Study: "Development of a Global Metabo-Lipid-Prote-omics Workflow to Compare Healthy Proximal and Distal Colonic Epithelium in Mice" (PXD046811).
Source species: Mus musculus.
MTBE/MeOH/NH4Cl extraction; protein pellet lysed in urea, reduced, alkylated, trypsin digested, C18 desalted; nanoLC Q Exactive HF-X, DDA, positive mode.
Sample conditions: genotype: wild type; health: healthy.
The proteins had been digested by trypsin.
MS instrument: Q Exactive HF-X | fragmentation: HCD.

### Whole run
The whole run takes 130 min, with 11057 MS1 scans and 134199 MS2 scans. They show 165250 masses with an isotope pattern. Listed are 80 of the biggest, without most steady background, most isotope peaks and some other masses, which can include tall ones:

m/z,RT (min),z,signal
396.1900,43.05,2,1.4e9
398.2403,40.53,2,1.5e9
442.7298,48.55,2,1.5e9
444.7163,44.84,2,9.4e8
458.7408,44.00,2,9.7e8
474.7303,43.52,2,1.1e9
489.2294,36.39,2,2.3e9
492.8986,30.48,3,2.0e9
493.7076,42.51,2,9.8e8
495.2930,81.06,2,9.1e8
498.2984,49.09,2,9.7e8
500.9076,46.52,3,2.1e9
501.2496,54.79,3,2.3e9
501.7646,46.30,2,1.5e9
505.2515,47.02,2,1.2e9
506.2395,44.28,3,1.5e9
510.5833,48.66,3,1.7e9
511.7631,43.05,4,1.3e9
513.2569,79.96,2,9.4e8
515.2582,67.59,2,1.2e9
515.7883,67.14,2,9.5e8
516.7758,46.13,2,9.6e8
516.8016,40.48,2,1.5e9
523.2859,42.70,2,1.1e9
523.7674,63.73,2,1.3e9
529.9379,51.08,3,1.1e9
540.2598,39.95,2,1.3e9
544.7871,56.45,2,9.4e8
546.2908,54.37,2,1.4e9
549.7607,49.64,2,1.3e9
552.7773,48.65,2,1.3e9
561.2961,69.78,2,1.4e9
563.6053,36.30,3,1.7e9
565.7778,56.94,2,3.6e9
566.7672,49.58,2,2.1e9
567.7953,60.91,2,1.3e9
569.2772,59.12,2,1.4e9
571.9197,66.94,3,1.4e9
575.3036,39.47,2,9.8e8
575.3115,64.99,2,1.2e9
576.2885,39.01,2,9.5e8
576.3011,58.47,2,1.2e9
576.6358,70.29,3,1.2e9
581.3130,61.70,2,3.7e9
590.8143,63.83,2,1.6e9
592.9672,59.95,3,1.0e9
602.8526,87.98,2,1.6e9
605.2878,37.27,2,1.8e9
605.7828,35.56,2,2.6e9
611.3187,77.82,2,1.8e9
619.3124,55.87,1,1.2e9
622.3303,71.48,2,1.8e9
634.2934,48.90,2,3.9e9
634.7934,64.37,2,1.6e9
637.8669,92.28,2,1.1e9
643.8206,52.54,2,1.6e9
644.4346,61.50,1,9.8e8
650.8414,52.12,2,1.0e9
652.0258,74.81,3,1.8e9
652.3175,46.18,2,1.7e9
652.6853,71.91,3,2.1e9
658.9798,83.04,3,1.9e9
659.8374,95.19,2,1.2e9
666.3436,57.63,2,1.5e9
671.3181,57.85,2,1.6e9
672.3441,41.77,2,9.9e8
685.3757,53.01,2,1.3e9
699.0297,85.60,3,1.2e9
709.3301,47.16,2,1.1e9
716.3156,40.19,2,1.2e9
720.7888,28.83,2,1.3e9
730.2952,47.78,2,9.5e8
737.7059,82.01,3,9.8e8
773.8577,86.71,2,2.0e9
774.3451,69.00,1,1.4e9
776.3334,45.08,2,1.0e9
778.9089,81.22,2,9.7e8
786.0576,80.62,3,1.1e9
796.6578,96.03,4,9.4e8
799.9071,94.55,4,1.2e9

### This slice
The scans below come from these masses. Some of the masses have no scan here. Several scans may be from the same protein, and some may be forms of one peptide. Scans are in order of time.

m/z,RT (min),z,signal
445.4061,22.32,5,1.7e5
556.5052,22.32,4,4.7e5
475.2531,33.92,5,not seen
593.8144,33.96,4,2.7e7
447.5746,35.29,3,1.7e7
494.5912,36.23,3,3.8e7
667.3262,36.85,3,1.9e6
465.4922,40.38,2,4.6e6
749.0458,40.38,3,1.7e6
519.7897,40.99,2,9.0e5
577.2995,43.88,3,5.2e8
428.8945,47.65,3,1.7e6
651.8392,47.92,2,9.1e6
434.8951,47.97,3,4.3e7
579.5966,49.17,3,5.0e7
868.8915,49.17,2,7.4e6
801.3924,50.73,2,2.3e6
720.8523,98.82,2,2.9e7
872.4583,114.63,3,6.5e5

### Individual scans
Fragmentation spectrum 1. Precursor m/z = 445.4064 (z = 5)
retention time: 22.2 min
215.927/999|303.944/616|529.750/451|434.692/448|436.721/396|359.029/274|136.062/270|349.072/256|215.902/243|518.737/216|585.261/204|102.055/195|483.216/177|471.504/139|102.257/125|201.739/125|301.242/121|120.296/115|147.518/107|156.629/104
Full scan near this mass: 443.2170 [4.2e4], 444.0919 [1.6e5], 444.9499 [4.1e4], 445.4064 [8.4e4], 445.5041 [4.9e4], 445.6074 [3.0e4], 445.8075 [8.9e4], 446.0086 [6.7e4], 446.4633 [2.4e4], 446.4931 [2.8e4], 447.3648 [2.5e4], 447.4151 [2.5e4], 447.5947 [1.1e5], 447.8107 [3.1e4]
Assignments: 436.72 y8²⁺, 529.75 y10²⁺ +GE, 434.69 b8²⁺, 483.22 b9²⁺ +P, 518.74 b10²⁺ +A, 585.26 y11-H2O²⁺, 102.06 immonium E
Possible identities:
#1 KDEHESAAPAEGEGGSDRQPR [90%]
From: Telomeric repeat-binding factor 2 (Terf2, O35144)

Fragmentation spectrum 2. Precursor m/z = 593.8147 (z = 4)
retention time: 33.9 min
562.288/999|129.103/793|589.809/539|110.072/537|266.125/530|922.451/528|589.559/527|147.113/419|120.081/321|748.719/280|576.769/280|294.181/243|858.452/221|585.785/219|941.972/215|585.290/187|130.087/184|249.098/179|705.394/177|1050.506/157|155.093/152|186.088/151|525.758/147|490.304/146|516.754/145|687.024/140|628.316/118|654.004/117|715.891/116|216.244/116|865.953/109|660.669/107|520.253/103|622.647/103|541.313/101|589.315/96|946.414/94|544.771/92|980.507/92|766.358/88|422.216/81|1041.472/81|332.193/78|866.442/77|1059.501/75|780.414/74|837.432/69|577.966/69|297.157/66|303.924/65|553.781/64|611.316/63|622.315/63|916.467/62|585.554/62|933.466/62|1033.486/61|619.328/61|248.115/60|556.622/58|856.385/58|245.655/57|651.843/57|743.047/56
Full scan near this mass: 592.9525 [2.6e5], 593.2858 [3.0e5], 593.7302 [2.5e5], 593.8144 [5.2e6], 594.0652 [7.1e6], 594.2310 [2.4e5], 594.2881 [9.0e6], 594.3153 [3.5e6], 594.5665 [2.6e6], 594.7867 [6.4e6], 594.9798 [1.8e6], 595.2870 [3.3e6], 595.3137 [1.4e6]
Assignments: 147.11 y1 +K, 294.18 y2 +F, 490.30 y4 +PV, 245.66 y4²⁺, 705.39 y7 +GSA, 651.84 y12²⁺, 715.89 y13²⁺ +K, 780.41 y14²⁺ +E, 837.43 y15²⁺ +N, 865.95 y16²⁺ +G, 916.47 y17²⁺ +T, 611.32 y17³⁺, 980.51 y19²⁺ +GA, 654.00 y19³⁺, 687.02 y20³⁺ +V, 748.72 y22³⁺ +GQ, 541.31 b6, 556.62 b16³⁺, 941.97 b19²⁺ +GSA, 628.32 b19³⁺, 660.67 b20³⁺ +P, 129.10 y1-H2O, 130.09 y1-NH3, 516.75 y10-NH3²⁺, 297.16 b3-NH3, 933.47 b19-NH3²⁺, 589.32 precursor-H2O⁴⁺, 589.56 precursor-NH3⁴⁺, 120.08 immonium F, 589.81 precursor-NH3⁴⁺ 13C
Possible identities:
#1 KGQVGATGNEKRPESQGSAPVFK [99%]
From: Myosin light chain kinase, smooth muscle (Mylk, Q6PDN3)

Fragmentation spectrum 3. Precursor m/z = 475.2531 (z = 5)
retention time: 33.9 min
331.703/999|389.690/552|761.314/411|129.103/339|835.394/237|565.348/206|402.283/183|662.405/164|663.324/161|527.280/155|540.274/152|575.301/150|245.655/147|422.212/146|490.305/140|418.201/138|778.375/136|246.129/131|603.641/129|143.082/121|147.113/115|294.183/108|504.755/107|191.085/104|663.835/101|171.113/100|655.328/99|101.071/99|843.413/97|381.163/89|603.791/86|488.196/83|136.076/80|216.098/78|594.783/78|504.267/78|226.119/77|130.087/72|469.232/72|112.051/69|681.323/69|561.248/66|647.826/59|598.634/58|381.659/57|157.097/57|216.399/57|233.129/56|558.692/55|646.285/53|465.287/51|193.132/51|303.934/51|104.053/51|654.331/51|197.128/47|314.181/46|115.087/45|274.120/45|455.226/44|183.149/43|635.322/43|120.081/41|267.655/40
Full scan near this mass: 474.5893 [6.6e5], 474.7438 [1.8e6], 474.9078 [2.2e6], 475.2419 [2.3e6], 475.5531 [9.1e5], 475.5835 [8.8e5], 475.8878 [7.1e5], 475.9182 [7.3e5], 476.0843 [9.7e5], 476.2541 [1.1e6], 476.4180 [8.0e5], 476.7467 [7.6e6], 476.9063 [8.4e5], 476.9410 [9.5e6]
Same neutral mass as scan 2, at another charge and at about the same time. The peaks in common include scan 2's y1, y2, y4 and y4²⁺.
Assignments: 147.11 y1 +K, 294.18 y2 +F, 197.13 y3²⁺ +V, 490.31 y4 +P, 245.66 y4²⁺, 314.18 b3 +KGQ, 129.10 y1-H2O, 130.09 y1-NH3, 527.28 b11-NH3²⁺, 101.07 immonium Q, 120.08 immonium F
Possible identities:
#1 KGQVGATGNEKRPESQGSAPVFK [60%]
From: Myosin light chain kinase, smooth muscle (Mylk, Q6PDN3), if the peptide is right

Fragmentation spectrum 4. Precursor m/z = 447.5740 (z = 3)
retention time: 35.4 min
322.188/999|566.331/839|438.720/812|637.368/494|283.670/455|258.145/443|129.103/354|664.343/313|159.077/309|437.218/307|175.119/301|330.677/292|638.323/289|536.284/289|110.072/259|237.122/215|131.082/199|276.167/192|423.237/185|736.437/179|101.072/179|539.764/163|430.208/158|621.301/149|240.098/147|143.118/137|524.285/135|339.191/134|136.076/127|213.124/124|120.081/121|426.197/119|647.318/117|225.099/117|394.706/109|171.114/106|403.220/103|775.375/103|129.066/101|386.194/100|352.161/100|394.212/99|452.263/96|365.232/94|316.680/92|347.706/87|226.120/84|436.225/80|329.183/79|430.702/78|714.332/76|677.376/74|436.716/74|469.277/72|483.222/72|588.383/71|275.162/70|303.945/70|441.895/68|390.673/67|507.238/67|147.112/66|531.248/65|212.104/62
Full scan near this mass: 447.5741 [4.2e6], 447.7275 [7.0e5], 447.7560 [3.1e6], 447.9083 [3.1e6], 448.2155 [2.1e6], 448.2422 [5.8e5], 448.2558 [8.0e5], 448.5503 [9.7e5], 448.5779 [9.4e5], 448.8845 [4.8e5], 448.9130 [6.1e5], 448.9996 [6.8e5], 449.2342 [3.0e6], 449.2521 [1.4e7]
Assignments: 175.12 y1 +R, 322.19 y2 +F, 437.22 y3 +D, 536.28 y4 +V, 664.34 y5 +Q, 365.23 b3 +KVH, 452.26 b4 +S, 275.16 b5²⁺ +P, 677.38 b6 +Q, 339.19 b6²⁺, 403.22 b7²⁺ +Q, 647.32 y5-NH3, 775.38 y6-NH3, 436.23 y7-H2O²⁺, 436.72 y7-NH3²⁺, 330.68 b6-NH3²⁺, 394.21 b7-H2O²⁺, 394.71 b7-NH3²⁺, 441.90 precursor-NH3³⁺, 101.07 immonium Q, 110.07 immonium H, 120.08 immonium F
Possible identities:
#1 KVHSPQQVDFR [99%]
From: Myosin light chain kinase, smooth muscle (Mylk, Q6PDN3)

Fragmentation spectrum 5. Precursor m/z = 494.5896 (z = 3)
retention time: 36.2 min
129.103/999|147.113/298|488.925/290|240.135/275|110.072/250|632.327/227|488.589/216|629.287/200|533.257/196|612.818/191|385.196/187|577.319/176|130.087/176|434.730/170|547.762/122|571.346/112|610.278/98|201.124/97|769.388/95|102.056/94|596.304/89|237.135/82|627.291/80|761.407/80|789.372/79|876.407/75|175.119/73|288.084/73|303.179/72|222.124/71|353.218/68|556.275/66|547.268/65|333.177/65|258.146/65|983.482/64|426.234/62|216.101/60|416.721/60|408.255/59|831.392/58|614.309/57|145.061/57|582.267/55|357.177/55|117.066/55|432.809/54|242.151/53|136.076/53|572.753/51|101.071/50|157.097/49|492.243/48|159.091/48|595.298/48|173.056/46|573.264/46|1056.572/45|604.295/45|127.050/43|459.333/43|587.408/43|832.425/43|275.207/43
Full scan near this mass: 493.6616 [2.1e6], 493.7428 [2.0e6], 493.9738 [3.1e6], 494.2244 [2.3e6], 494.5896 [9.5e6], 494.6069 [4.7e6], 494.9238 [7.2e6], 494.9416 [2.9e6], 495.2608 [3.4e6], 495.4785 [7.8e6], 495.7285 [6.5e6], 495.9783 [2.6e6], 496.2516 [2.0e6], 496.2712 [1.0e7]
Assignments: 147.11 y1 +K, 333.18 y3 +GE, 533.26 y5 +AE, 632.33 y6 +V, 769.39 y7 +H, 385.20 y7²⁺, 434.73 y8²⁺ +V, 983.48 y9 +D, 492.24 y9²⁺, 556.28 y10²⁺ +Q, 612.82 y11²⁺ +L, 258.15 b2 +EK, 614.31 b5 +LQD, 129.10 y1-H2O, 130.09 y1-NH3, 547.27 y10-H2O²⁺, 547.76 y10-NH3²⁺, 604.30 y11-NH3²⁺, 240.14 b2-H2O, 353.22 b3-H2O, 596.30 b5-H2O, 832.43 b7-H2O, 416.72 b7-H2O²⁺, 595.30 b11-NH3²⁺, 102.06 a1, 488.59 precursor-H2O³⁺, 237.14 int VH, 242.15 int LQ, 357.18 int LQD, 101.07 immonium Q, 110.07 immonium H, 488.93 precursor-H2O³⁺ 13C
Possible identities:
#1 EKLQDVHVAEGEK [90%]
From: Myosin light chain kinase, smooth muscle (Mylk, Q6PDN3)

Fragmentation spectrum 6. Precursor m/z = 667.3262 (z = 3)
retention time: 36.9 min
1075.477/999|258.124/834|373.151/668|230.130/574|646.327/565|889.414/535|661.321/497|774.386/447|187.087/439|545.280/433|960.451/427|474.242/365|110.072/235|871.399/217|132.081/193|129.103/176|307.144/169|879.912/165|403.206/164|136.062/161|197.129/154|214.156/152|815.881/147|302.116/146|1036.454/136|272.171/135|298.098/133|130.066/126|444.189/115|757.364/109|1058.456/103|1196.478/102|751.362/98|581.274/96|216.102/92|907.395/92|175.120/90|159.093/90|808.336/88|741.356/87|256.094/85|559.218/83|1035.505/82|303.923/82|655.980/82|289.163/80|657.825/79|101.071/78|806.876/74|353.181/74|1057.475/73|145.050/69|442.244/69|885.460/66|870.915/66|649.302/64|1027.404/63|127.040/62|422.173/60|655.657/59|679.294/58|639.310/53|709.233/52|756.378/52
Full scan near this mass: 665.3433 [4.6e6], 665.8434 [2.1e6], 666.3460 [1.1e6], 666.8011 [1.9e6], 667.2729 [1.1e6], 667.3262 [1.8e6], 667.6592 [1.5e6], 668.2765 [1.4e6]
Assignments: 679.29 y7, 808.34 y8 +E, 907.40 y9 +V, 1035.51 y10 +K, 751.36 y14²⁺, 815.88 y15²⁺ +E, 879.91 y16²⁺ +Q, 129.10 y1-H2O, 806.88 y15-H2O²⁺, 870.92 y16-H2O²⁺, 871.40 y16-NH3²⁺, 353.18 b3-NH3, 474.24 b8-H2O²⁺, 101.07 a1, 214.16 a2, 661.32 precursor-H2O³⁺, 110.07 immonium H
Possible identities:
#1 QIQESEHIKVEN(deam)GESGSK [65%]
From: Myosin light chain kinase, smooth muscle (Mylk, Q6PDN3), if the peptide is right

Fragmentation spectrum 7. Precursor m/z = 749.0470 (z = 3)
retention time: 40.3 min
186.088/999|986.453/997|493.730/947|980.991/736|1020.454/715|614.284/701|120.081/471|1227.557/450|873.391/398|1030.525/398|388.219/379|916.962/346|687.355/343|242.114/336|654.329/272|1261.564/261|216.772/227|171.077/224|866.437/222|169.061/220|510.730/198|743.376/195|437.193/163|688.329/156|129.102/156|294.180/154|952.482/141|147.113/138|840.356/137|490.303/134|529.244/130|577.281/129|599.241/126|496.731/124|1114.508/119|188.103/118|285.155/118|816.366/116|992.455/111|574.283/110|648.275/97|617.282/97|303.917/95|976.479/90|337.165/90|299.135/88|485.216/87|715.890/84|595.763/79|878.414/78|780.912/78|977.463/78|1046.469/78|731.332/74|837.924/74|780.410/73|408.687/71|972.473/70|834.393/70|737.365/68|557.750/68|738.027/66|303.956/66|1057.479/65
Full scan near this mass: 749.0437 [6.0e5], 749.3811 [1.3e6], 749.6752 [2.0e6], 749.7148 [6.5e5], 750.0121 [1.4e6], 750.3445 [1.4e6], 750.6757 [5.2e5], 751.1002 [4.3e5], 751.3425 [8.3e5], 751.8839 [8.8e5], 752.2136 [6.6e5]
Compared with scan 2, the neutral mass is about 127.11 Da lighter. The peaks in common include scan 2's y1, y2, y4, y13²⁺ and y14²⁺. Moved by the same mass, divided by the ion's charge: scan 2's b19²⁺ to 878.41 (b18²⁺ here), y19²⁺ to 916.96 (y17²⁺ here).
Assignments: 147.11 y1 +K, 294.18 y2 +F, 490.30 y4 +PV, 715.89 y13²⁺, 780.41 y14²⁺ +E, 837.92 y15²⁺ +N(deam), 866.44 y16²⁺ +G, 916.96 y17²⁺ +T, 952.48 y18²⁺ +A, 980.99 y19²⁺ +G, 1030.53 y20²⁺ +V, 687.36 y20³⁺, 186.09 b2 +GQ, 285.16 b3 +V, 878.41 b18²⁺, 976.48 b20²⁺ +PV, 129.10 y1-H2O, 972.47 y19-NH3²⁺, 169.06 b2-NH3, 654.33 b13-H2O²⁺, 834.39 b17-NH3²⁺, 743.38 precursor-NH3³⁺, 120.08 immonium F, 780.91 y14²⁺ 13C
Possible identities:
#1 GQVGATGN(deam)EKRPESQGSAPVFK [95%]
From: Myosin light chain kinase, smooth muscle (Mylk, Q6PDN3)

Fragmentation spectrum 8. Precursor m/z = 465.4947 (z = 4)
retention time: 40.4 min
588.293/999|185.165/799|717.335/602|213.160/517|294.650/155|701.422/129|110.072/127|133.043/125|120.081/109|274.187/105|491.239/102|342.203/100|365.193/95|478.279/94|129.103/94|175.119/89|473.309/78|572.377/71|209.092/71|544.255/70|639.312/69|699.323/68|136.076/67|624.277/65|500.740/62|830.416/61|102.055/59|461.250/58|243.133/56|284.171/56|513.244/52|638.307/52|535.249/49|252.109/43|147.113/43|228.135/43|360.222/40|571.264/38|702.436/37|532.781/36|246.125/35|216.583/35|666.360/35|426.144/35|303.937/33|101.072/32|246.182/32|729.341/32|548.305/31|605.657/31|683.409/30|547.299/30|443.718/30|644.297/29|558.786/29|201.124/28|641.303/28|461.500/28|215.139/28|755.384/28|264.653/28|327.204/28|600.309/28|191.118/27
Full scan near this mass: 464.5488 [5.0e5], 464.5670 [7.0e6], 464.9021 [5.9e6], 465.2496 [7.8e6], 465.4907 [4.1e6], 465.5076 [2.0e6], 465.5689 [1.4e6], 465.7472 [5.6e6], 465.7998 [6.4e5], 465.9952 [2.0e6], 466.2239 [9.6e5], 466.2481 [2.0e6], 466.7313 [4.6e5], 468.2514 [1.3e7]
Assignments: 147.11 y1 +K, 246.18 y2 +V, 360.22 y3 +N, 473.31 y4 +L, 572.38 y5 +V, 701.42 y6 +E, 129.10 b2²⁺ +KK, 443.72 b9²⁺, 500.74 b10²⁺ +N, 544.26 b11²⁺ +S, 644.30 b13²⁺ +AE, 683.41 y6-H2O, 327.20 b3-NH3, 535.25 b11-H2O²⁺, 571.26 b12-NH3²⁺, 102.06 immonium E
Possible identities:
#1 KKSPSEN(deam)GGNSAEVLNVK [75%]
From: Myosin light chain kinase, smooth muscle (Mylk, Q6PDN3), if the peptide is right

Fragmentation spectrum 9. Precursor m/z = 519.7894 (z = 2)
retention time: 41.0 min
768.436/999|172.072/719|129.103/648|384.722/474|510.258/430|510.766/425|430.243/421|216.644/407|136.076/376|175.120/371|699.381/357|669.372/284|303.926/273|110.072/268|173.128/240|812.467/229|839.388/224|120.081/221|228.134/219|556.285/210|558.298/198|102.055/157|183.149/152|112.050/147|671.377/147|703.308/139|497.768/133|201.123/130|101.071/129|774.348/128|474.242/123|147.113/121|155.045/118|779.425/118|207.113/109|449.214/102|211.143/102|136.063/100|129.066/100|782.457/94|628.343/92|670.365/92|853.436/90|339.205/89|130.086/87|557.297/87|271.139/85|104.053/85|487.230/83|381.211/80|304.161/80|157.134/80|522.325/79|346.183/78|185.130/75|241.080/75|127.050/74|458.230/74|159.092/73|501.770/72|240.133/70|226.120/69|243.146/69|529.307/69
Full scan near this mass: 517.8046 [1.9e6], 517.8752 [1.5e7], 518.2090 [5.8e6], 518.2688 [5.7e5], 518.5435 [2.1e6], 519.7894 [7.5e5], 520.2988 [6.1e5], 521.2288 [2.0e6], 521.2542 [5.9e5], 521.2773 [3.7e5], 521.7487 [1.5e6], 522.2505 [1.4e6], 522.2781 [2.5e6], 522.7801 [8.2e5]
Assignments: 175.12 y1 +R, 430.24 y4 +PSA, 558.30 y5 +Q, 671.38 y6 +L, 768.44 y7 +P, 384.72 y7²⁺, 172.07 b2 +GN, 271.14 b3 +V, 155.05 b2-NH3, 243.15 a3, 339.21 int PLQ, 101.07 immonium Q
Possible identities:
#1 GNVPLQPSAR [99%]
From: Myosin light chain kinase, smooth muscle (Mylk, Q6PDN3)

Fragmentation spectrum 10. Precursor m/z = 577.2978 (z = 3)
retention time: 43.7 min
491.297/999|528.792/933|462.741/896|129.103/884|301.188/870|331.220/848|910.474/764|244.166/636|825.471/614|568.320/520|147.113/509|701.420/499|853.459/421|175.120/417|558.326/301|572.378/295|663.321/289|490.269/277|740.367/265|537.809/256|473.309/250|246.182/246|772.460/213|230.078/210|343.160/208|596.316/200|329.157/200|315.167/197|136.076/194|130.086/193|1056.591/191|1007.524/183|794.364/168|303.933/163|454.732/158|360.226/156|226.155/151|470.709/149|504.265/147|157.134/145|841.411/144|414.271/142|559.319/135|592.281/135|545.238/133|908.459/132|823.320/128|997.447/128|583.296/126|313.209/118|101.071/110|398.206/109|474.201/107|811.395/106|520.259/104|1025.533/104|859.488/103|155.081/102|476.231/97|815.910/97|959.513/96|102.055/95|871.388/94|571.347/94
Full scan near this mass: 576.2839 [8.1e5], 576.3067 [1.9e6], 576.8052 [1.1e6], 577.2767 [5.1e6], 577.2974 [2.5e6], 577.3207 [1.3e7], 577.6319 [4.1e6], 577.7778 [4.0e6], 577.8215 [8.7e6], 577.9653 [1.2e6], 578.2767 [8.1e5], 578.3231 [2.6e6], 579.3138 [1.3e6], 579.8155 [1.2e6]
Assignments: 147.11 y1 +K, 246.18 y2 +V, 360.23 y3 +N, 473.31 y4 +L, 572.38 y5 +V, 701.42 y6 +E, 772.46 y7 +A, 859.49 y8 +S, 871.39 b9, 129.10 y1-H2O, 130.09 y1-NH3, 470.71 b10-H2O²⁺, 102.06 immonium E
Possible identities:
#1 KSPSENGGNSAEVLNVK [99%]
From: Myosin light chain kinase, smooth muscle (Mylk, Q6PDN3)

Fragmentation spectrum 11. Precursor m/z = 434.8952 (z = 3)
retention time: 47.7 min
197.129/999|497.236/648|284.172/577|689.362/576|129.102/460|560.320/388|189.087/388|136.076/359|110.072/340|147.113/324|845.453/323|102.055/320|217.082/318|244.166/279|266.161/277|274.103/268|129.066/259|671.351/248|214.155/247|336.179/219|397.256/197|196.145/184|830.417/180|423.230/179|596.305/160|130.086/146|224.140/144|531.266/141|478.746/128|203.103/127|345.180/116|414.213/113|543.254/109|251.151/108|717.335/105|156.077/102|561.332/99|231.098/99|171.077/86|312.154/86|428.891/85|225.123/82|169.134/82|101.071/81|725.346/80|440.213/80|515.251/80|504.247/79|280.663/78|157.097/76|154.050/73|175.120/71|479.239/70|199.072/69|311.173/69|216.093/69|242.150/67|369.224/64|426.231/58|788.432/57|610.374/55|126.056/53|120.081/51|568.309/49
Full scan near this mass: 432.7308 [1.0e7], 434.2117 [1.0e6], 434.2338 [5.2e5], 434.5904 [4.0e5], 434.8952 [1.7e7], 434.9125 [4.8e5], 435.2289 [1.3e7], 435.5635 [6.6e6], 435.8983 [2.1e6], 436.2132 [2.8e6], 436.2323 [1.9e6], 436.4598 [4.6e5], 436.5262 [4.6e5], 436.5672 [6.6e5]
Assignments: 147.11 y1 +K, 284.17 y2 +H, 397.26 y3 +I, 560.32 y4 +Y, 280.66 y4²⁺, 689.36 y5 +E, 788.43 y6 +V, 845.45 y7 +G, 423.23 y7²⁺, 531.27 y9²⁺ +SE, 242.15 b2 +QI, 515.25 b5 +SEG, 129.10 y1-H2O, 130.09 y1-NH3, 266.16 y2-H2O, 671.35 y5-H2O, 336.18 y5-H2O²⁺, 478.75 y8-H2O²⁺, 479.24 y8-NH3²⁺, 224.14 b2-H2O, 225.12 b2-NH3, 311.17 b3-H2O, 312.15 b3-NH3, 440.21 b4-H2O, 497.24 b5-H2O, 596.31 b6-H2O, 725.35 b7-H2O, 101.07 a1, 214.16 a2, 428.89 precursor-H2O³⁺, 157.10 int GV, 189.09 int SE-CO, 199.07 int SE-H2O, 217.08 int SE, 251.15 int IH, 274.10 int SEG, 414.21 int YIH, 543.25 int EYIH, 102.06 immonium E, 110.07 immonium H, 136.08 immonium Y
Possible identities:
#1 QISEGVEYIHK [99%]
From: Myosin light chain kinase, smooth muscle (Mylk, Q6PDN3)

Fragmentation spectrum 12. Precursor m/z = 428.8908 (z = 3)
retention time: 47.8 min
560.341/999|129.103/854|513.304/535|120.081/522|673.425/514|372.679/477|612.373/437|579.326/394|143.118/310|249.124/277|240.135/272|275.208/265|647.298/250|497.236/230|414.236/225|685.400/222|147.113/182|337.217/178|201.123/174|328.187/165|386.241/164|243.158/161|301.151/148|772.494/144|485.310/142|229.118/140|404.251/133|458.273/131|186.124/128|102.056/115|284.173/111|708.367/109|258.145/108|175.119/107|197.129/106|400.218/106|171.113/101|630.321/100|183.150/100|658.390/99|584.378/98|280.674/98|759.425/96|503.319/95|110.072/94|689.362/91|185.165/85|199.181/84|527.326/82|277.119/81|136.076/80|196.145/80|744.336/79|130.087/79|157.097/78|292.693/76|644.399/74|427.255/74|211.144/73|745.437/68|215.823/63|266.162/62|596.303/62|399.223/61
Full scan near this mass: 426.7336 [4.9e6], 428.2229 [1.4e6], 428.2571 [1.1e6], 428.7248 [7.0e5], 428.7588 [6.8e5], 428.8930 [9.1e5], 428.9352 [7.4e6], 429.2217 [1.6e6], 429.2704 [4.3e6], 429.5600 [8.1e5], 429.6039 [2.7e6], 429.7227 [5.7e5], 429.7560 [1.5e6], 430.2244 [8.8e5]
Assignments: 147.11 y1 +K, 284.17 y2 +H, 689.36 y5 +EYI, 497.24 b5, 596.30 b6 +V, 129.10 y1-H2O, 130.09 y1-NH3, 266.16 y2-H2O, 102.06 immonium E, 110.07 immonium H, 136.08 immonium Y
Possible identities:
#1 QIS(-h2o)EGVEYIHK [15%]
#2 QISE(-h2o)GVEYIHK [15%]
Localization is not certain.
From: Myosin light chain kinase, smooth muscle (Mylk, Q6PDN3), if the peptide is right

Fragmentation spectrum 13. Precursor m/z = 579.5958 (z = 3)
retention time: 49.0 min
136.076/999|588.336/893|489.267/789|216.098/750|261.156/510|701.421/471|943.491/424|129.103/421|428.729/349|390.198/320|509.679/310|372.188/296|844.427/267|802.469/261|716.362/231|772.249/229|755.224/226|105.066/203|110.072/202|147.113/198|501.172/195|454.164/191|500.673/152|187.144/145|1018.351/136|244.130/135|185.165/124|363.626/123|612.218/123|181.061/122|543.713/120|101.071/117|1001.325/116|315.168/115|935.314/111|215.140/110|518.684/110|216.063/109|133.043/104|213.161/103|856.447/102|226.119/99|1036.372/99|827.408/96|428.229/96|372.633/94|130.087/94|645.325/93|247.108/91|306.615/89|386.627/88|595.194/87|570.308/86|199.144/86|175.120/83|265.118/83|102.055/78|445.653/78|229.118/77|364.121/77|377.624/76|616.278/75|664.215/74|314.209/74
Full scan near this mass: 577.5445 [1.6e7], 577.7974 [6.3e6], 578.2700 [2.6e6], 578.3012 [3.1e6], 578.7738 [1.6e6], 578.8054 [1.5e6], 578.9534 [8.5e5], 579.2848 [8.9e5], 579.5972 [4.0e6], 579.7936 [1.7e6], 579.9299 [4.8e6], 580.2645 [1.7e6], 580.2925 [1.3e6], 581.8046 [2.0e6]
Assignments: 147.11 y1 +K, 261.16 y2 +N, 390.20 y3 +E, 489.27 y4 +V, 588.34 y5 +V, 701.42 y6 +L, 802.47 y7 +T, 612.22 b5, 306.62 b5²⁺, 772.25 b6 +C(cam), 386.63 b6²⁺, 935.31 b7 +Y, 1036.37 b8 +T, 518.68 b8²⁺, 129.10 y1-H2O, 130.09 y1-NH3, 244.13 y2-NH3, 372.19 y3-H2O, 595.19 b5-NH3, 755.22 b6-NH3, 377.62 b6-H2O²⁺, 1018.35 b8-H2O, 509.68 b8-H2O²⁺, 101.07 a1, 185.17 int LV-CO, 187.14 int TL-CO, 199.14 int VV, 213.16 int LV, 215.14 int TL, 229.12 int VE, 247.11 int YT-H2O, 265.12 int YT, 314.21 int TLV, 102.06 immonium E, 110.07 immonium H, 133.04 immonium C(cam), 136.08 immonium Y
Possible identities:
#1 QEHC(cam)GC(cam)YTLVVENK [99%]
From: Myosin light chain kinase, smooth muscle (Mylk, Q6PDN3)
Probable second peptide in the scan: SQVQASYTFK (2+), giving 216.10 b2, 315.17 b3, 645.33 y5, 716.36 y6, 844.43 y7, 943.49 y8

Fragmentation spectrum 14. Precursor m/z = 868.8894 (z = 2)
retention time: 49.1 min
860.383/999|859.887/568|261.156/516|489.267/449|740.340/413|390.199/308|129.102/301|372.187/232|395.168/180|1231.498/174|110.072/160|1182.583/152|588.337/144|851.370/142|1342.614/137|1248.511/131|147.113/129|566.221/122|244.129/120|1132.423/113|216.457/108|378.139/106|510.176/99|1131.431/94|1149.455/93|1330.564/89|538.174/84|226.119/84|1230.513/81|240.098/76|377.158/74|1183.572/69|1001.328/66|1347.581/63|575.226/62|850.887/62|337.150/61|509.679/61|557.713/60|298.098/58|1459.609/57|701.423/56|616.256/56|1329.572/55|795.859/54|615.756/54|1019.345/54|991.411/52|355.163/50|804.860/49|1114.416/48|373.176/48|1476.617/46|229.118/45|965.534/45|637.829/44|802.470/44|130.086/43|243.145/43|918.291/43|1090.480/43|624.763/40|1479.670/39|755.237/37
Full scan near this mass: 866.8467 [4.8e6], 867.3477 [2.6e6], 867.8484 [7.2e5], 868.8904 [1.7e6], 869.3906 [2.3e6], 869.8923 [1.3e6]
The same neutral mass as scan 13, in a different charge state and at about the same time. Recurring here: that scan's y1, y2, y3, y4, y5, y6 and y7.
Assignments: 147.11 y1 +K, 261.16 y2 +N, 390.20 y3 +E, 489.27 y4 +V, 588.34 y5 +V, 701.42 y6 +L, 802.47 y7 +T, 965.53 y8 +Y, 1182.58 y10 +GC(cam), 1342.61 y11 +C(cam), 1479.67 y12 +H, 740.34 y12²⁺, 804.86 y13²⁺ +E, 395.17 b3 +QEH, 1149.46 b9, 575.23 b9²⁺, 1248.51 b10 +V, 624.76 b10²⁺, 1347.58 b11 +V, 1476.62 b12 +E, 129.10 y1-H2O, 130.09 y1-NH3, 243.15 y2-H2O, 244.13 y2-NH3, 372.19 y3-H2O, 373.18 y3-NH3, 795.86 y13-H2O²⁺, 240.10 b2-H2O, 377.16 b3-H2O, 378.14 b3-NH3, 538.17 b4-NH3, 918.29 b7-NH3, 1019.35 b8-NH3, 509.68 b8-H2O²⁺, 510.18 b8-NH3²⁺, 1131.43 b9-H2O, 1132.42 b9-NH3, 566.22 b9-H2O²⁺, 1230.51 b10-H2O, 1231.50 b10-NH3, 615.76 b10-H2O²⁺, 616.26 b10-NH3²⁺, 1329.57 b11-H2O, 1330.56 b11-NH3, 1459.61 b12-NH3, 859.89 precursor-H2O²⁺, 860.38 precursor-NH3²⁺, 229.12 int VE, 298.10 int HC(cam), 110.07 immonium H
Possible identities:
#1 QEHC(cam)GC(cam)YTLVVENK [99%]
From: Myosin light chain kinase, smooth muscle (Mylk, Q6PDN3)

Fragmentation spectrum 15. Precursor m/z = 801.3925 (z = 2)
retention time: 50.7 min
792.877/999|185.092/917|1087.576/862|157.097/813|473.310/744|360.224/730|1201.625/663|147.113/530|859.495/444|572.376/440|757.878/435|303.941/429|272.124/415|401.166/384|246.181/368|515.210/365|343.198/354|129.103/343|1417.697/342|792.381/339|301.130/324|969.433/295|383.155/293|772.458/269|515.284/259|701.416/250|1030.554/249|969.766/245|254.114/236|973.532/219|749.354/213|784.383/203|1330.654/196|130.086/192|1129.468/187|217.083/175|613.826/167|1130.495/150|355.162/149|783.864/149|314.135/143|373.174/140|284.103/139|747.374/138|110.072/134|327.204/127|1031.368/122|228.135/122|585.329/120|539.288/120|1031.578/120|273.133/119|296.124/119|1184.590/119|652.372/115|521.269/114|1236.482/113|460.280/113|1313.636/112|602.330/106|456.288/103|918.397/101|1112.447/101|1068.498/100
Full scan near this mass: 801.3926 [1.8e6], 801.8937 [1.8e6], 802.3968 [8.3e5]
Relative to scan 10, this peptide measures about 128.10 Da lighter. The peaks in common include that scan's y1, y2, y3, y4, y5, y6, y7 and y8.
Assignments: 147.11 y1 +K, 246.18 y2 +V, 360.22 y3 +N, 473.31 y4 +L, 572.38 y5 +V, 701.42 y6 +E, 772.46 y7 +A, 859.50 y8 +S, 973.53 y9 +N, 1030.55 y10 +G, 1087.58 y11 +G, 1201.63 y12 +N, 1330.65 y13 +E, 1417.70 y14 +S, 757.88 y15²⁺ +P, 185.09 b2 +SP, 272.12 b3 +S, 401.17 b4 +E, 515.21 b5 +N, 1129.47 b12, 129.10 y1-H2O, 130.09 y1-NH3, 343.20 y3-NH3, 1184.59 y12-NH3, 1313.64 y13-NH3, 254.11 b3-H2O, 383.16 b4-H2O, 1112.45 b12-NH3, 157.10 a2, 373.17 a4, 792.38 precursor-H2O²⁺, 792.88 precursor-NH3²⁺, 217.08 int SE, 228.14 int LN, 296.12 int PSE-H2O, 314.14 int PSE, 327.20 int VLN
Possible identities:
#1 SPSENGGNSAEVLNVK [99%]
From: Myosin light chain kinase, smooth muscle (Mylk, Q6PDN3)

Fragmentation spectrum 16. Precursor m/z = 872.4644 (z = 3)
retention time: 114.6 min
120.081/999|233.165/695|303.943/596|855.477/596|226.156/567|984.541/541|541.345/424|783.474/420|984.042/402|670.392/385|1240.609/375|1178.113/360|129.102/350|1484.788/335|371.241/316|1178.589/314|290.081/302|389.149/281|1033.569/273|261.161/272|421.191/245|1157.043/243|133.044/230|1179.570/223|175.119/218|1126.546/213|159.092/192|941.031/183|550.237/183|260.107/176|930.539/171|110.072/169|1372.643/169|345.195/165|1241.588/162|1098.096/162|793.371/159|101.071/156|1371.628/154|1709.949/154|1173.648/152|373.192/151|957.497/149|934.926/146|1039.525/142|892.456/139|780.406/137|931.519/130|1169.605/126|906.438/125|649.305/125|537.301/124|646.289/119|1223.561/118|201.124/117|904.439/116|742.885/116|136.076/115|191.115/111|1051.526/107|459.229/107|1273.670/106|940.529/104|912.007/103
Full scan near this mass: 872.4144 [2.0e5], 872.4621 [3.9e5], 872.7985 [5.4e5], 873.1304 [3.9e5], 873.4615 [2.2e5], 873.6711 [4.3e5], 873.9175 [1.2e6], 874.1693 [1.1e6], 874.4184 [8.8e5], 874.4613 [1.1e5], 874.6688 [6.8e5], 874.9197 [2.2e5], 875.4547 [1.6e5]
Assignments: 175.12 y1 +R, 371.24 y3 +PV, 541.35 y5 +GI, 670.39 y6 +E, 783.47 y7 +L, 930.54 y8 +F, 1173.65 y10 +GW, 1484.79 y13 +PDV, 1709.95 y15 +PK, 855.48 y15²⁺, 912.01 y16²⁺ +I, 940.53 y17²⁺ +G, 984.04 y18²⁺ +S, 1033.57 y19²⁺ +V, 1098.10 y20²⁺ +E, 1178.11 y21²⁺ +C(cam), 261.16 b2 +FI, 421.19 b3 +C(cam), 550.24 b4 +E, 649.31 b5 +V, 906.44 b8 +SGI, 931.52 y17-H2O²⁺, 1169.61 y21-NH3²⁺, 233.17 a2, 226.16 int PK, 290.08 int C(cam)E, 389.15 int C(cam)EV, 537.30 int PKPDV, 120.08 immonium F, 133.04 immonium C(cam), 159.09 immonium W, 941.03 y17²⁺ 13C, 984.54 y18²⁺ 13C
Possible identities:
#1 FIC(cam)EVSGIPKPDVGWFLEGIPVR [99%]
From: Myosin light chain kinase, smooth muscle (Mylk, Q6PDN3)

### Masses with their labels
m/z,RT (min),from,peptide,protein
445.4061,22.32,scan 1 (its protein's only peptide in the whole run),KDEHESAAPAEGEGGSDRQPR,Terf2 (rests on one peptide)
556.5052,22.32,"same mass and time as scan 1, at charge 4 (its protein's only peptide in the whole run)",KDEHESAAPAEGEGGSDRQPR,Terf2 (rests on one peptide)
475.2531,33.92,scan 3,KGQVGATGNEKRPESQGSAPVFK (uncertain),"Mylk, if the peptide is right"
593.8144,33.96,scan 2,KGQVGATGNEKRPESQGSAPVFK,Mylk
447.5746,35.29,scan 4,KVHSPQQVDFR,Mylk
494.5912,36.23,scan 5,EKLQDVHVAEGEK,Mylk
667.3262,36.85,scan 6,QIQESEHIKVEN(deam)GESGSK (uncertain),"Mylk, if the peptide is right"
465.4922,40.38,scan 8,KKSPSEN(deam)GGNSAEVLNVK (uncertain),"Mylk, if the peptide is right"
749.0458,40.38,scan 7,GQVGATGN(deam)EKRPESQGSAPVFK,Mylk
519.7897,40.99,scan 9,GNVPLQPSAR,Mylk
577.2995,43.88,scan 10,KSPSENGGNSAEVLNVK,Mylk
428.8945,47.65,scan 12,QIS(-h2o)EGVEYIHK (only a guess),"Mylk, if the peptide is right"
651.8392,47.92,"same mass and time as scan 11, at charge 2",QISEGVEYIHK,Mylk
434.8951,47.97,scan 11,QISEGVEYIHK,Mylk
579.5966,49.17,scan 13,QEHC(cam)GC(cam)YTLVVENK,Mylk
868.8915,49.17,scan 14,QEHC(cam)GC(cam)YTLVVENK,Mylk
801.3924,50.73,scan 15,SPSENGGNSAEVLNVK,Mylk
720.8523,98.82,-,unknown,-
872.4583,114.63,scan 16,FIC(cam)EVSGIPKPDVGWFLEGIPVR,Mylk

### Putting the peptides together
- Scans 2, 4, 5, 7, 9, 10, 11, 13, 14, 15 and 16: 10 peptides of Myosin light chain kinase, smooth muscle (Mylk, Q6PDN3). These scans cover residues 192-201, 421-443, 932-942, 977-993, 1101-1136, 1324-1337 and 1590-1600 of its 1941 residues. Scans 3, 6, 8 and 12 may belong here too.